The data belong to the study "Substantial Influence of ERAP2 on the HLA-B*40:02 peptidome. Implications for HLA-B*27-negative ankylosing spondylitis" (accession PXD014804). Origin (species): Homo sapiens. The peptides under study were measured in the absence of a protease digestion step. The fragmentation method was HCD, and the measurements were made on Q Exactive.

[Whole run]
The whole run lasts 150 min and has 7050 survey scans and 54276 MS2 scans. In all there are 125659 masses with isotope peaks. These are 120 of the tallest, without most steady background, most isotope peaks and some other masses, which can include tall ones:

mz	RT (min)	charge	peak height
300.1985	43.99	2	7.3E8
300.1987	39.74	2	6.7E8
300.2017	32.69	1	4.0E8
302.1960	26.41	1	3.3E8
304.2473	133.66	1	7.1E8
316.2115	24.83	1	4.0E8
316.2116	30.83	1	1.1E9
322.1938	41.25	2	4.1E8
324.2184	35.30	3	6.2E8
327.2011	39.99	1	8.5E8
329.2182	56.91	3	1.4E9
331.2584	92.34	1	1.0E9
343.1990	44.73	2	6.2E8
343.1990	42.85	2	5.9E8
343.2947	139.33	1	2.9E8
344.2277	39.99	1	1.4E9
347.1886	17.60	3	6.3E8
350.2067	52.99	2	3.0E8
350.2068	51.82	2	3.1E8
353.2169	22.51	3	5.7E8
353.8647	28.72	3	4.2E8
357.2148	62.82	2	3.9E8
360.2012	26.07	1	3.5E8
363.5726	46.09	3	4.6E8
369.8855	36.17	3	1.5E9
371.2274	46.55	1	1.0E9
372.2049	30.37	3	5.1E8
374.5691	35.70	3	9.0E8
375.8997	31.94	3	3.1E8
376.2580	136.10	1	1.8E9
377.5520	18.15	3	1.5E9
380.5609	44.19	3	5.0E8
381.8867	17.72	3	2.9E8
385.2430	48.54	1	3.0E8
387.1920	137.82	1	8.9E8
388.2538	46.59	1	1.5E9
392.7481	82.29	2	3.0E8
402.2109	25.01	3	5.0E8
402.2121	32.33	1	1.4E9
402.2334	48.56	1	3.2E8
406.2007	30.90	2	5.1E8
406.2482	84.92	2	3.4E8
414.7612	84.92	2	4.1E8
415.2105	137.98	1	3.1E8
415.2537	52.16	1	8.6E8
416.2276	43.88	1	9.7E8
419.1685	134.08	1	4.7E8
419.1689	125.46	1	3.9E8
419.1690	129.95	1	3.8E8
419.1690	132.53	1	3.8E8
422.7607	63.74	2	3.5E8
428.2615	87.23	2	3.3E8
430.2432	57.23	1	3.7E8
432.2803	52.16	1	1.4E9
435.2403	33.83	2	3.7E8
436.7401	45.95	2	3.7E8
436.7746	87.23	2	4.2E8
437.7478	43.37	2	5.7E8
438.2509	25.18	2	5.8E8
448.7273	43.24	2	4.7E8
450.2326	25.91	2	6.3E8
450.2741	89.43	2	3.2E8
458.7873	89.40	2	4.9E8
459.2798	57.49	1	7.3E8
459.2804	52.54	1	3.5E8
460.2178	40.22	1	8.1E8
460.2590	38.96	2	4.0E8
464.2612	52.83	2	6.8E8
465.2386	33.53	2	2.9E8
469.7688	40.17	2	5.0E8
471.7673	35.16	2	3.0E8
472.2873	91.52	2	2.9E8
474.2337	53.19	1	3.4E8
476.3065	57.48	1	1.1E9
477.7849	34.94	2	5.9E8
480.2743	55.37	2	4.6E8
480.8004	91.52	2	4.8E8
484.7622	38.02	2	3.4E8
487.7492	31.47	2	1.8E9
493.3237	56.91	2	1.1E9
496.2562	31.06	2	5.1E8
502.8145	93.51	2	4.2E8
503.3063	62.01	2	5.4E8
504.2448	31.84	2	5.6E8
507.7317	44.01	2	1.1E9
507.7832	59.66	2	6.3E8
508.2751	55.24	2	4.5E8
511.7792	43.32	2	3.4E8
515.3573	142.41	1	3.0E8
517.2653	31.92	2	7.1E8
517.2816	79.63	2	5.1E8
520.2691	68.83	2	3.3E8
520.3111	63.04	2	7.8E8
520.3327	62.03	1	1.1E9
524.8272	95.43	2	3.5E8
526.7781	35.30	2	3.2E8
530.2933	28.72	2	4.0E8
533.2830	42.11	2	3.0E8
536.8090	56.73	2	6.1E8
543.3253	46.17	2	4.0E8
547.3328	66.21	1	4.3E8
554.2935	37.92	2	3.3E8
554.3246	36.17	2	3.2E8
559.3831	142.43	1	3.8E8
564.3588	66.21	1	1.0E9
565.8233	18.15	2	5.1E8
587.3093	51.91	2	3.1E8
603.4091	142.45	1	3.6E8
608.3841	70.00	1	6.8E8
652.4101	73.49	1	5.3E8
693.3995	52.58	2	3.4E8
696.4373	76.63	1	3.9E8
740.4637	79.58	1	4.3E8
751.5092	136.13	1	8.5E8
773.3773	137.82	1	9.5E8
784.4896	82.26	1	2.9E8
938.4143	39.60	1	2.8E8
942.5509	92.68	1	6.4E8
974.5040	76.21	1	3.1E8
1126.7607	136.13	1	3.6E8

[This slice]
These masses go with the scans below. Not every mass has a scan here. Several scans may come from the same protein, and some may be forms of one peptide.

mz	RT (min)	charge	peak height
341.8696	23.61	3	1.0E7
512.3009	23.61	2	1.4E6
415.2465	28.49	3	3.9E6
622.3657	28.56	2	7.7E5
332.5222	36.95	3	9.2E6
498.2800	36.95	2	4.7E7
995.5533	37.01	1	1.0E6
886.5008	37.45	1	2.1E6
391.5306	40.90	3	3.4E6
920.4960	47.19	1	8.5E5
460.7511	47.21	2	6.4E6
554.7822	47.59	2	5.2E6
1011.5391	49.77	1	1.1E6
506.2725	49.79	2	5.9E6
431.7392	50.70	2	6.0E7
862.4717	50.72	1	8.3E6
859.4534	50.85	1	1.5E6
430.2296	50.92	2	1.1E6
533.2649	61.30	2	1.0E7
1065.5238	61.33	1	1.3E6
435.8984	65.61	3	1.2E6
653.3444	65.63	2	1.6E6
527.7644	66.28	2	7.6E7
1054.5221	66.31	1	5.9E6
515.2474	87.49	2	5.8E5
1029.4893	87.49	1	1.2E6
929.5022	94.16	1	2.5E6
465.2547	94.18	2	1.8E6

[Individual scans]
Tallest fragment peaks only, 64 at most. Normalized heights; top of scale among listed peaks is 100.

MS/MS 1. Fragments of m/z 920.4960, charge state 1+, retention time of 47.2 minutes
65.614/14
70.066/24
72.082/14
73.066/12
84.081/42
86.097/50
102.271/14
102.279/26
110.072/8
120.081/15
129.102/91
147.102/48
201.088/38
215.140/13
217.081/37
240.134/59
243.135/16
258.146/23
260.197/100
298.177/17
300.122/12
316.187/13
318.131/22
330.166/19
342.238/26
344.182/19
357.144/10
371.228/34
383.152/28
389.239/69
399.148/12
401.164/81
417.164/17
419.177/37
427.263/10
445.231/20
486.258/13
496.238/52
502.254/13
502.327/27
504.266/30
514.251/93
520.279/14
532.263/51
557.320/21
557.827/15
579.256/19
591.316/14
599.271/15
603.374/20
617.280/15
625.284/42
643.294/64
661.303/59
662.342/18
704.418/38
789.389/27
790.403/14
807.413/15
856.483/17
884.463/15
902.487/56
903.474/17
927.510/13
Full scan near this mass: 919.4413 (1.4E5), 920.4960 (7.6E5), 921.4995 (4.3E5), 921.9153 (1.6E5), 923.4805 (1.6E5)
Peak assignments:
84.081,imm. K-NH3
86.097,imm. L/I
215.140,internal-TL
217.081,b2
240.134,internal-EK-H2O
243.135,internal-LE
258.146,internal-EK
260.197,y2
298.177,internal-TTL-H2O
316.187,internal-TTL
318.131,b3
344.182,internal-TLE
371.228,y3-H2O
389.239,y3
401.164,b4-H2O
419.177,b4
445.231,internal-ETTL
502.327,y4
504.266,a5
514.251,b5-H2O
532.263,b5
603.374,y5
643.294,b6-H2O
661.303,b6
704.418,y6
902.487,parent-H2O
903.474,parent-NH3
Top candidate: SETTLEKL - 0.99

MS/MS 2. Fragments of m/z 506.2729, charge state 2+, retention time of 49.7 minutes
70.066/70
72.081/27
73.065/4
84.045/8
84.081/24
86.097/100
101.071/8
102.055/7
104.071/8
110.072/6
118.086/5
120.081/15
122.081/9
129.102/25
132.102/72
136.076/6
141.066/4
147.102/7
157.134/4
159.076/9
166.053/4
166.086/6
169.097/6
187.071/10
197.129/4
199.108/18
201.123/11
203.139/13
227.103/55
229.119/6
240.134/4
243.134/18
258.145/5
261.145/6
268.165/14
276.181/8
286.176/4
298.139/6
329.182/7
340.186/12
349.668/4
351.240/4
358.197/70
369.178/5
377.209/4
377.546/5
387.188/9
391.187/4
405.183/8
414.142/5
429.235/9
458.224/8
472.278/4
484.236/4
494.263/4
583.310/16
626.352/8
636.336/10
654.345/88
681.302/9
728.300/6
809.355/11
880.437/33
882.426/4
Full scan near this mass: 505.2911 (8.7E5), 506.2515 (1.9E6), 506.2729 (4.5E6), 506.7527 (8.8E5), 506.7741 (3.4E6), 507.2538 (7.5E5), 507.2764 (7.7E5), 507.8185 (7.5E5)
Peak assignments:
70.066,imm. P
72.081,imm. V
84.045,imm. E-H2O
84.081,imm. K-NH3
86.097,imm. L/I
102.055,imm. E
132.102,y1
169.097,internal-AP
197.129,internal-PV
199.108,internal-EP-CO
227.103,internal-EP
240.134,b2-H2O
243.134,y2-H2O
258.145,b2
261.145,y2
268.165,internal-PVA
298.139,internal-APE
340.186,y3-H2O
358.197,y3
369.178,b3-H2O
387.188,b3
429.235,y4
484.236,b4
494.263,internal-PVAPE
583.310,b5
626.352,a6
636.336,b6-H2O
654.345,b6
880.437,b8
Top candidate: KEEPVAPEL - 0.99

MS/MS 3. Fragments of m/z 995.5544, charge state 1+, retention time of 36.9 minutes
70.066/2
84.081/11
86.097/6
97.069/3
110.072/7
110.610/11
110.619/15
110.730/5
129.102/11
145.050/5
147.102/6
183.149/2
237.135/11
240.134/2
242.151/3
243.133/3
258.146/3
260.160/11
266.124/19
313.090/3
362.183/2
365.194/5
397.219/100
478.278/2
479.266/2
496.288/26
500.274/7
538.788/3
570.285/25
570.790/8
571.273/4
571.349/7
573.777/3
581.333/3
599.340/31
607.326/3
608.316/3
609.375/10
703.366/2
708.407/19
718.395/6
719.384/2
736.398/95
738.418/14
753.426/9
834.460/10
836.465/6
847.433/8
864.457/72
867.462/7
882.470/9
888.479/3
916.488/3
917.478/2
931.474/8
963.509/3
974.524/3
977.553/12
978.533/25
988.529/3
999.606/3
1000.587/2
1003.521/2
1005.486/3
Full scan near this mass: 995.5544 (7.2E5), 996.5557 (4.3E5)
Peak assignments:
84.081,imm. K-NH3
86.097,imm. L/I
110.072,imm. H
237.135,internal-VH
242.151,y2-H2O
243.133,internal-EI
258.146,b2
260.160,y2
266.124,internal-HQ
365.194,internal-VHQ
397.219,y3
478.278,y4-H2O
479.266,y4-NH3
496.288,y4
500.274,b4
571.349,a5
581.333,b5-H2O
599.340,b5
609.375,y5
708.407,a6
718.395,b6-H2O
719.384,b6-NH3
736.398,b6
738.418,y6
836.465,a7
847.433,b7-NH3
864.457,b7
867.462,y7
977.553,parent-H2O
978.533,parent-NH3
Top candidate: KEEIVHQL - 0.99

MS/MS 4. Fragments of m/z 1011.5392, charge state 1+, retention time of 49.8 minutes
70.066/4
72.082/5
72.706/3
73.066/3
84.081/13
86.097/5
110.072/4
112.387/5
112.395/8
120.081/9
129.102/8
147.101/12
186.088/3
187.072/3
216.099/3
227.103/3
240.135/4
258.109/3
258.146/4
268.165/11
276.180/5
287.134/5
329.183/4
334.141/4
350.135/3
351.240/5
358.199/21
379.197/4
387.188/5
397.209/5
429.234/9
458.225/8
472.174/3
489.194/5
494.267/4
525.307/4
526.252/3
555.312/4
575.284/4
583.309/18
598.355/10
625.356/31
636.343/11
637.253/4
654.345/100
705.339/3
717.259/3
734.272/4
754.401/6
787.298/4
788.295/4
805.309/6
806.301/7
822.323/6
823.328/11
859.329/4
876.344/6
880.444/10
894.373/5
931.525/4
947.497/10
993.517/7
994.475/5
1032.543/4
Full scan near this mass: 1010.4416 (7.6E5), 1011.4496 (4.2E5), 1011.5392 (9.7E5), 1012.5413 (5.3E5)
The same neutral mass as scan 2, at another charge and at about the same time. Recurring here: scan 2's b2, b3, b5, b6, b8, y3 and y4.
Peak assignments:
70.066,imm. P
72.082,imm. V
84.081,imm. K-NH3
86.097,imm. L/I
227.103,internal-EP
258.146,b2
268.165,internal-PVA
358.199,y3
387.188,b3
397.209,internal-EPVA
429.234,y4
555.312,a5
583.309,b5
625.356,y6
636.343,b6-H2O
654.345,b6
754.401,y7
880.444,b8
993.517,parent-H2O
Top candidate: KEEPVAPEL - 0.99

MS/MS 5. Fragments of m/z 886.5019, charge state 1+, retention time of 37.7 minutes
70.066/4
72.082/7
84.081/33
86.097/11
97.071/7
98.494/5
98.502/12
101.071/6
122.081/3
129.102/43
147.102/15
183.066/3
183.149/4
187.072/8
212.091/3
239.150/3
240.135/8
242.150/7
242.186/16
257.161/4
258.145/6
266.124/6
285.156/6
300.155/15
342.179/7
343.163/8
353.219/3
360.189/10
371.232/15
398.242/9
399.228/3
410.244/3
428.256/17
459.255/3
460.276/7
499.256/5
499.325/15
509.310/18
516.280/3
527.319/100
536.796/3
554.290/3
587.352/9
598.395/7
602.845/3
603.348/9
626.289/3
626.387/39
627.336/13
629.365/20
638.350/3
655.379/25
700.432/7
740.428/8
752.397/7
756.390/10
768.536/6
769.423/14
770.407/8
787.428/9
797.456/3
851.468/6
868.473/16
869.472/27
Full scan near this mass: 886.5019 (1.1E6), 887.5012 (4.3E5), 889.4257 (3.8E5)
Peak assignments:
72.082,imm. V
84.081,imm. K-NH3
86.097,imm. L/I
101.071,imm. Q
258.145,b2
285.156,internal-GVQ
342.179,y3-H2O
360.189,y3
371.232,b3
398.242,internal-IGVQ
399.228,internal-EIGV
410.244,b4-H2O
428.256,b4
459.255,y4
499.256,y5-NH3
499.325,a5
509.310,b5-H2O
516.280,y5
527.319,b5
629.365,y6
638.350,b6-NH3
655.379,b6
752.397,b7-NH3
769.423,b7
869.472,parent-NH3
Top candidate: KEIGVQNV - 0.99
Further peaks fit a co-eluting peptide: GELKVVNGA [z=1] - b2 187.072, b3 300.155, y6 587.352, b6 626.387, b7 740.428, b8 797.456

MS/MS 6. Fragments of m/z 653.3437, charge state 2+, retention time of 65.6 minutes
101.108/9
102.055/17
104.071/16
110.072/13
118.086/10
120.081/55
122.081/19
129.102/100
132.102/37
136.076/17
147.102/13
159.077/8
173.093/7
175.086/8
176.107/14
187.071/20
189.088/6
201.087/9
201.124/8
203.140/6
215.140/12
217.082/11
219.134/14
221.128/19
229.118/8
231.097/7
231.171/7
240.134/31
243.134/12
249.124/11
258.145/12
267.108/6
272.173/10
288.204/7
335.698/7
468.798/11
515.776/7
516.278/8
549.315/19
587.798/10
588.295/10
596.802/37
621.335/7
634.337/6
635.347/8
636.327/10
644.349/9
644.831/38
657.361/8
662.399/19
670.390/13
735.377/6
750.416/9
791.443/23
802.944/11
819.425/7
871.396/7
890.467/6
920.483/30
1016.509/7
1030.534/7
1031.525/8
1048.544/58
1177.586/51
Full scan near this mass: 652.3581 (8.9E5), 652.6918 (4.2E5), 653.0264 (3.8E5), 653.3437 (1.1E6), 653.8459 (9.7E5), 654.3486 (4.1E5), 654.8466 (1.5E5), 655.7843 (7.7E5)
Peak assignments:
101.108,a1
102.055,imm. E
120.081,imm. F
132.102,y1
215.140,internal-EI-CO
240.134,b2-H2O
243.134,internal-EI
258.145,b2
288.204,y2
549.315,y4
587.798,b9++
588.295,b9++ isotope
644.831,parent-NH3++
662.399,y5
791.443,y6
920.483,y7
1030.534,y8-H2O
1031.525,y8-NH3
1048.544,y8
1177.586,y9
Top candidate: KEQEEINFRL - 0.99

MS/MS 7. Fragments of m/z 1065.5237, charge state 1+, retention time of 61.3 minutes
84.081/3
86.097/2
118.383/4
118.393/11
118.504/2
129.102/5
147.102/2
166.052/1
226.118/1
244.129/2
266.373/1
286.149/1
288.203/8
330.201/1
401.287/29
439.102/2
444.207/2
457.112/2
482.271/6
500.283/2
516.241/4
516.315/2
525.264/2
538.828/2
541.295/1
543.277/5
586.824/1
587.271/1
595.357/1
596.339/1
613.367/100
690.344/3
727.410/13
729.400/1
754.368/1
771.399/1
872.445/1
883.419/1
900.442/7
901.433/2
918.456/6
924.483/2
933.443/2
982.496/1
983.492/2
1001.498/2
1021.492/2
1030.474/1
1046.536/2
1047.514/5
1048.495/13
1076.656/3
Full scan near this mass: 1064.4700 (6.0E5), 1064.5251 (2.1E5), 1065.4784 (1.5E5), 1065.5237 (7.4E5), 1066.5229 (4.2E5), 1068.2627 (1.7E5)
Peak assignments:
86.097,imm. L/I
286.149,b2
516.241,b4
754.368,b7-NH3
771.399,b7
872.445,a8
883.419,b8-NH3
900.442,b8
1047.514,parent-H2O
1048.495,parent-NH3
Top candidate: RETEAALEF - 0.90

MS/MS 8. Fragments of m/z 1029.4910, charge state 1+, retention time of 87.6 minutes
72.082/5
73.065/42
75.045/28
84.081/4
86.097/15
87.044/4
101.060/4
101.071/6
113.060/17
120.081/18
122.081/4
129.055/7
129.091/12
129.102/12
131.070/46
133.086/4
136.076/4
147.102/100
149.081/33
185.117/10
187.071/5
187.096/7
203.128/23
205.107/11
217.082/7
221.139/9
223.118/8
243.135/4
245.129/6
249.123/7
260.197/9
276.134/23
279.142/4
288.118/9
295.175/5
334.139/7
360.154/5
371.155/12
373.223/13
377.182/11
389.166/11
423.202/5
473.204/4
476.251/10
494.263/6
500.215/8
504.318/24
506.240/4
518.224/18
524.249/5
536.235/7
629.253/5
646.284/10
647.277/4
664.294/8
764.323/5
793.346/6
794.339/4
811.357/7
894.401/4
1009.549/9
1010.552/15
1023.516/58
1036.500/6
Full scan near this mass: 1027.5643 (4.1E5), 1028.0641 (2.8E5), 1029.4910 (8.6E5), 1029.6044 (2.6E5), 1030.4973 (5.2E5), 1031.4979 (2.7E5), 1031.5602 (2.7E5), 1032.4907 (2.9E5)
Peak assignments:
72.082,imm. V
101.071,imm. Q
120.081,imm. F
217.082,b2
288.118,b3
371.155,b4-H2O
389.166,b4
476.251,y4-H2O
494.263,y4
518.224,b5-H2O
536.235,b5
646.284,b6-H2O
664.294,b6
793.346,b7-H2O
794.339,b7-NH3
811.357,b7
894.401,b8-H2O
Top candidate: SEATFQFTV - 0.99

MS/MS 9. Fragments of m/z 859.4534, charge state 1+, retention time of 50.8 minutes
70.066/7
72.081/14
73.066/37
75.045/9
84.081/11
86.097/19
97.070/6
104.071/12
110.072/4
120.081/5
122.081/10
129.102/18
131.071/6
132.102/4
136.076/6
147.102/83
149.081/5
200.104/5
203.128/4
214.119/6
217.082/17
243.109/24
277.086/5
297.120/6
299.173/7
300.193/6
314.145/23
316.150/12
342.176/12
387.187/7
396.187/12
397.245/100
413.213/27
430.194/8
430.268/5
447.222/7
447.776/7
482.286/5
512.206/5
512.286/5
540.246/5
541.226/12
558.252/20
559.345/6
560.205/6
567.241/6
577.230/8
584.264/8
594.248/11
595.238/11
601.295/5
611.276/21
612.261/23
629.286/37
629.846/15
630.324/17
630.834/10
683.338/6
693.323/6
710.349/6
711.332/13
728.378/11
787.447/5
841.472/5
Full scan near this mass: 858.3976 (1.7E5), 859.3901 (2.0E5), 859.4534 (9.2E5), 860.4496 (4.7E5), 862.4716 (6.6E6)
Peak assignments:
72.081,imm. V
86.097,imm. L/I
132.102,y1
217.082,b2
299.173,internal-QAV
314.145,internal-NQA
316.150,b3
342.176,internal-VNQ
413.213,internal-VNQA
430.194,b4
430.268,y4
540.246,b5-H2O
541.226,b5-NH3
558.252,b5
601.295,a6
611.276,b6-H2O
612.261,b6-NH3
629.286,b6
710.349,b7-H2O
711.332,b7-NH3
Top candidate: SEVNQAVL - 0.99

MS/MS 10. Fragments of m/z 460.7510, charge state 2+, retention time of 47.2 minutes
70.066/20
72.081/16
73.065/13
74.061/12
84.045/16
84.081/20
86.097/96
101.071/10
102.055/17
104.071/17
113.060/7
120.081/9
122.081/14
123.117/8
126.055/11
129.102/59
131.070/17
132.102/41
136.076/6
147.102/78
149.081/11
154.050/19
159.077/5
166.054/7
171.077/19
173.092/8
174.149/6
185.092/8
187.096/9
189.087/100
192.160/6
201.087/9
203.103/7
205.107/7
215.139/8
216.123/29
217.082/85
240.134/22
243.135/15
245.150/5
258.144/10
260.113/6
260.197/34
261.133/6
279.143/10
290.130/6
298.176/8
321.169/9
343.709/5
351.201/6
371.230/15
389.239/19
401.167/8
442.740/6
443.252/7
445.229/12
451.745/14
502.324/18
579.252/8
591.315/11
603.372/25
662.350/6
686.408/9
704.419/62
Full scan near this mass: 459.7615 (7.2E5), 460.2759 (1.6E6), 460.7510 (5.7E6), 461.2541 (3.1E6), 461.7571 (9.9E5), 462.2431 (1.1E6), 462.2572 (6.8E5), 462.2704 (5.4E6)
Same neutral mass as scan 1, at another charge and at about the same time. The peaks in common include scan 1's b2, y2, y3, y4, y5 and y6.
Peak assignments:
74.061,imm. T
84.045,imm. E-H2O
84.081,imm. K-NH3
86.097,imm. L/I
102.055,imm. E
132.102,y1
185.092,internal-TT-H2O
189.087,a2
203.103,internal-TT
215.139,internal-TL
217.082,b2
240.134,internal-EK-H2O
243.135,internal-LE
258.144,internal-EK
260.197,y2
343.709,y6-H2O++
371.230,y3-H2O
389.239,y3
401.167,b4-H2O
445.229,internal-ETTL
451.745,parent-H2O++
502.324,y4
603.372,y5
686.408,y6-H2O
704.419,y6
Top candidate: SETTLEKL - 0.99

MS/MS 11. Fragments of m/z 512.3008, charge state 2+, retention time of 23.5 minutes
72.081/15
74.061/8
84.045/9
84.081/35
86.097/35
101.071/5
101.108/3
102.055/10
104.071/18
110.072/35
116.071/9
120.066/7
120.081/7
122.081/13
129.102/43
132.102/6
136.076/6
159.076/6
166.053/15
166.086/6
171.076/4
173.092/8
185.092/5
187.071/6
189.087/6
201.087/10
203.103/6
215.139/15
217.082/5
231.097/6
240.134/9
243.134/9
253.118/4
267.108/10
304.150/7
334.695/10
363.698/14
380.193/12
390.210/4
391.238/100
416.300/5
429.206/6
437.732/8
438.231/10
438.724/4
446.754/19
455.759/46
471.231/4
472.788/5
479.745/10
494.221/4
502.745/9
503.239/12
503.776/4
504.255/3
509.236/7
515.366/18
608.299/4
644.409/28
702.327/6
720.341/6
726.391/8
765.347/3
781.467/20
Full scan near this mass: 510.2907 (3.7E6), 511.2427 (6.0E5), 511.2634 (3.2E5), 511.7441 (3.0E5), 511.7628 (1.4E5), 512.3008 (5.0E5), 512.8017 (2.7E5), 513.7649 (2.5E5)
Peak assignments:
72.081,imm. V
84.045,imm. E-H2O
84.081,imm. K-NH3
86.097,imm. L/I
101.108,imm. K
102.055,imm. E
110.072,imm. H
132.102,y1
215.139,a2
243.134,b2
267.108,internal-EH
380.193,b3
391.238,y6++
416.300,y3
446.754,b7++
455.759,y7++
509.236,b4
515.366,y4
608.299,b5
644.409,y5
781.467,y6
Top candidate: LEHEVKRL - 0.99

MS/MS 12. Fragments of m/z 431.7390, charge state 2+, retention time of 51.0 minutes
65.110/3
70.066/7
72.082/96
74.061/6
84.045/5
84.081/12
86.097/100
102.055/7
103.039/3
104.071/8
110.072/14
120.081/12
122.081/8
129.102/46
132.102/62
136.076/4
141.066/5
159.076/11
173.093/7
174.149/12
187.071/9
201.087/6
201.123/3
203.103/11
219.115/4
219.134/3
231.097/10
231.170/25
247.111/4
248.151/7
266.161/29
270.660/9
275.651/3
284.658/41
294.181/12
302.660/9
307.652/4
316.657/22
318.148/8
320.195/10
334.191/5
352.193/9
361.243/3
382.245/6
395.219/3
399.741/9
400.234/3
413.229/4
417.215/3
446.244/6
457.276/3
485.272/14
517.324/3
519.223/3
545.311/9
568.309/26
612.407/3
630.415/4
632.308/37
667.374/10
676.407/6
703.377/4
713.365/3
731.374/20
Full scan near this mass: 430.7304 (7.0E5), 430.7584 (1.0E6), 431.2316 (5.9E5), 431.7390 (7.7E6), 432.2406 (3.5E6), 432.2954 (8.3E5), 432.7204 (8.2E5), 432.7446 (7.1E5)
Peak assignments:
72.082,imm. V
84.045,imm. E-H2O
84.081,imm. K-NH3
86.097,imm. L/I
102.055,imm. E
132.102,y1
159.076,a2
187.071,b2
219.115,internal-M[+15.9949]V-CO
231.170,y2
247.111,internal-M[+15.9949]V
307.652,b6-H2O++
316.657,b6++
318.148,internal-GIM[+15.9949]
399.741,parent-CH4SO++
417.215,internal-GIM[+15.9949]V
446.244,internal-KGIM[+15.9949]
457.276,a5
485.272,b5
568.309,b6-CH4SO
612.407,y6-CH4SO
632.308,b6
667.374,b7-CH4SO
676.407,y6
703.377,a7
713.365,b7-H2O
731.374,b7
Top candidate: GEKGIM[+15.9949]VL - 0.98

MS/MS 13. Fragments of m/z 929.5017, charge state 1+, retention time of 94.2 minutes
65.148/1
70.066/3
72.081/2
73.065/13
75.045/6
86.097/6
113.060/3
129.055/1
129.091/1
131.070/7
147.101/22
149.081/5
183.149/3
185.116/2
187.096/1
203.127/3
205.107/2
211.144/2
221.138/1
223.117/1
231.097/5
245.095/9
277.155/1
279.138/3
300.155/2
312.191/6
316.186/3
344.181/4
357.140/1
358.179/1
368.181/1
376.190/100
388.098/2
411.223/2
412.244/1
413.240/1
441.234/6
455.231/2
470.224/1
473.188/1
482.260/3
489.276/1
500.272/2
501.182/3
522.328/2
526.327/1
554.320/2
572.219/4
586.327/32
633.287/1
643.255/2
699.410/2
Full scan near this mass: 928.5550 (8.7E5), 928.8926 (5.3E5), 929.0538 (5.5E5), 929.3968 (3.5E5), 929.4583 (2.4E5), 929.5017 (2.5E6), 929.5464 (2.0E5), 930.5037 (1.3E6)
Peak assignments:
70.066,imm. P
86.097,imm. L/I
183.149,internal-IP-CO
211.144,internal-IP
231.097,b2
245.095,internal-PM[+15.9949]
279.138,y2
312.191,y3-CH4SO
316.186,a3
344.181,b3
358.179,y3-H2O
376.190,y3
413.240,a4
441.234,b4
455.231,internal-PLPM[+15.9949]
489.276,y4
522.328,y5-CH4SO
526.327,a5
554.320,b5
586.327,y5
699.410,y6
Top candidate: TEIPLPM[+15.9949]L - 0.99

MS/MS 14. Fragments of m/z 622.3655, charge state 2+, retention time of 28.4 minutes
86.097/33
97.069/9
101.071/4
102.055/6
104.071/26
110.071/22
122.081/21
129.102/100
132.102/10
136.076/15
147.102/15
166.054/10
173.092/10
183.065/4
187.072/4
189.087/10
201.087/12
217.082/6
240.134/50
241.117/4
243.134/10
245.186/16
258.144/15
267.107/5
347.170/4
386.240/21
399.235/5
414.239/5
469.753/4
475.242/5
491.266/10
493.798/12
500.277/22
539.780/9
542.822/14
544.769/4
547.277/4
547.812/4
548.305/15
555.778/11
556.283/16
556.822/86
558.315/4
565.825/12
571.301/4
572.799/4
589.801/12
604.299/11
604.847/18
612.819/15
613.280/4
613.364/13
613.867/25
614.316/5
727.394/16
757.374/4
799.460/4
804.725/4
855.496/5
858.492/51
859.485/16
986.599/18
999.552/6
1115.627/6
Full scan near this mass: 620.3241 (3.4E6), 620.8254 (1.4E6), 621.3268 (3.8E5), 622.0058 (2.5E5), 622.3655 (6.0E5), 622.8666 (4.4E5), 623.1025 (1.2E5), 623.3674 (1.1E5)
Peak assignments:
86.097,imm. L/I
102.055,imm. E
132.102,y1
173.092,internal-AE-CO
189.087,internal-TS
201.087,internal-AE
240.134,b2-H2O
241.117,b2-NH3
243.134,internal-EL
245.186,y2
258.144,b2
386.240,b3
491.266,b9-H2O++
493.798,y9++
500.277,b9++
547.812,b10-H2O++
548.305,b10-NH3++
556.822,b10++
558.315,y10++
613.364,parent-H2O++
614.316,internal-PTSKAE
799.460,b7
858.492,y8
986.599,y9
999.552,b9
1115.627,y10
Top candidate: KEKPTSKAELL - 0.90 or KEKPSKVSDLI - 0.05
More than one peptide fits the precursor and some of the fragments.

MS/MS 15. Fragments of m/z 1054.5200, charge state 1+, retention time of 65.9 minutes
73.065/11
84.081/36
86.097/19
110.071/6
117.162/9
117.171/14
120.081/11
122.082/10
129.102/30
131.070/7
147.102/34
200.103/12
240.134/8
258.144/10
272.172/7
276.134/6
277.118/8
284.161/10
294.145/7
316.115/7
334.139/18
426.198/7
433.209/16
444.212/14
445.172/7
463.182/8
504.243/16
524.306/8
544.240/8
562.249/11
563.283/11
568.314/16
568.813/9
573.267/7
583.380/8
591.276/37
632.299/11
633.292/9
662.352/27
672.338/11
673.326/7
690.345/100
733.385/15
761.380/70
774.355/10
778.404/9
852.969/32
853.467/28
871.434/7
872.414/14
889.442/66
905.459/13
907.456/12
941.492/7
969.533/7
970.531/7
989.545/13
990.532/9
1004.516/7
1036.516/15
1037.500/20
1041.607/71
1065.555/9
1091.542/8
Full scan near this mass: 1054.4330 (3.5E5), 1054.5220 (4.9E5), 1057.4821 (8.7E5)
Peak assignments:
84.081,imm. K-NH3
120.081,imm. F
258.144,b2
276.134,y2-H2O
294.145,y2
316.115,internal-EGE
334.139,internal-GEF
426.198,b4-H2O
433.209,internal-GEFV
444.212,b4
463.182,internal-EGEF
563.283,a5
573.267,b5-H2O
591.276,b5
662.352,a6
672.338,b6-H2O
690.345,b6
733.385,a7
761.380,b7
871.434,b8-H2O
872.414,b8-NH3
889.442,b8
1036.516,parent-H2O
1037.500,parent-NH3
Top candidate: KEGEFVAQF - 0.99

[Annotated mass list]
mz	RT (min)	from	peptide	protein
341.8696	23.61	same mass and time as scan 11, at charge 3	LEHEVKRL	RAB11FIP4
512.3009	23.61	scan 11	LEHEVKRL	RAB11FIP4
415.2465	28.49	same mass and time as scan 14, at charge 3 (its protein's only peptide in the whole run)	KEKPTSKAELL	EFCAB7 (rests on one peptide)
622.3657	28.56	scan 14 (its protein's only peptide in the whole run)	KEKPTSKAELL	EFCAB7 (rests on one peptide)
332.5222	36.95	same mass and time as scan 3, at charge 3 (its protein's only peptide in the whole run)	KEEIVHQL	AK6 (rests on one peptide)
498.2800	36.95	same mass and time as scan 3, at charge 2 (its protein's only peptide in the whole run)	KEEIVHQL	AK6 (rests on one peptide)
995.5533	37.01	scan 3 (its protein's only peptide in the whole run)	KEEIVHQL	AK6 (rests on one peptide)
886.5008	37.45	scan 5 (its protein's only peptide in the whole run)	KEIGVQNV	GTF2F2 (rests on one peptide)
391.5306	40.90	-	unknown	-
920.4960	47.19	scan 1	SETTLEKL	CEP55
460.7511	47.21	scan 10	SETTLEKL	CEP55
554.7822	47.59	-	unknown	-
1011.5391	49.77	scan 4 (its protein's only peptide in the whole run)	KEEPVAPEL	ZNF653 (rests on one peptide)
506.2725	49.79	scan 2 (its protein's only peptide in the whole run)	KEEPVAPEL	ZNF653 (rests on one peptide)
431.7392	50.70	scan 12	GEKGIM[+15.9949]VL	NHP2
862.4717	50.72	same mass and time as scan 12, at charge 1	GEKGIM[+15.9949]VL	NHP2
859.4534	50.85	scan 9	SEVNQAVL	GID8
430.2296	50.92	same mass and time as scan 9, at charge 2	SEVNQAVL	GID8
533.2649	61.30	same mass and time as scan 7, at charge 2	RETEAALEF	GID8
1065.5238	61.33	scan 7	RETEAALEF	GID8
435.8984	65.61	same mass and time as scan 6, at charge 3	KEQEEINFRL	RAB11FIP4
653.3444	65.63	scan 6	KEQEEINFRL	RAB11FIP4
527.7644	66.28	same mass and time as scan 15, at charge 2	KEGEFVAQF	PA2G4
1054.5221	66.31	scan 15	KEGEFVAQF	PA2G4
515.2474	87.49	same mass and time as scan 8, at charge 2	SEATFQFTV	USP7
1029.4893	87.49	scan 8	SEATFQFTV	USP7
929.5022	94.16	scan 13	TEIPLPM[+15.9949]L	SEPTIN1
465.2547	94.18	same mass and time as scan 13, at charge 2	TEIPLPM[+15.9949]L	SEPTIN1

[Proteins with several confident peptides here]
- Scans 6 and 11: 2 peptides of Rab11 family-interacting protein 4 (RAB11FIP4, Q86YS3). These scans cover residues 542-549 and 605-614 of its 637 residues.
- Scans 7 and 9: 2 peptides of Glucose-induced degradation protein 8 homolog (GID8, Q9NWU2). These scans cover residues 116-124 and 174-181 of its 228 residues.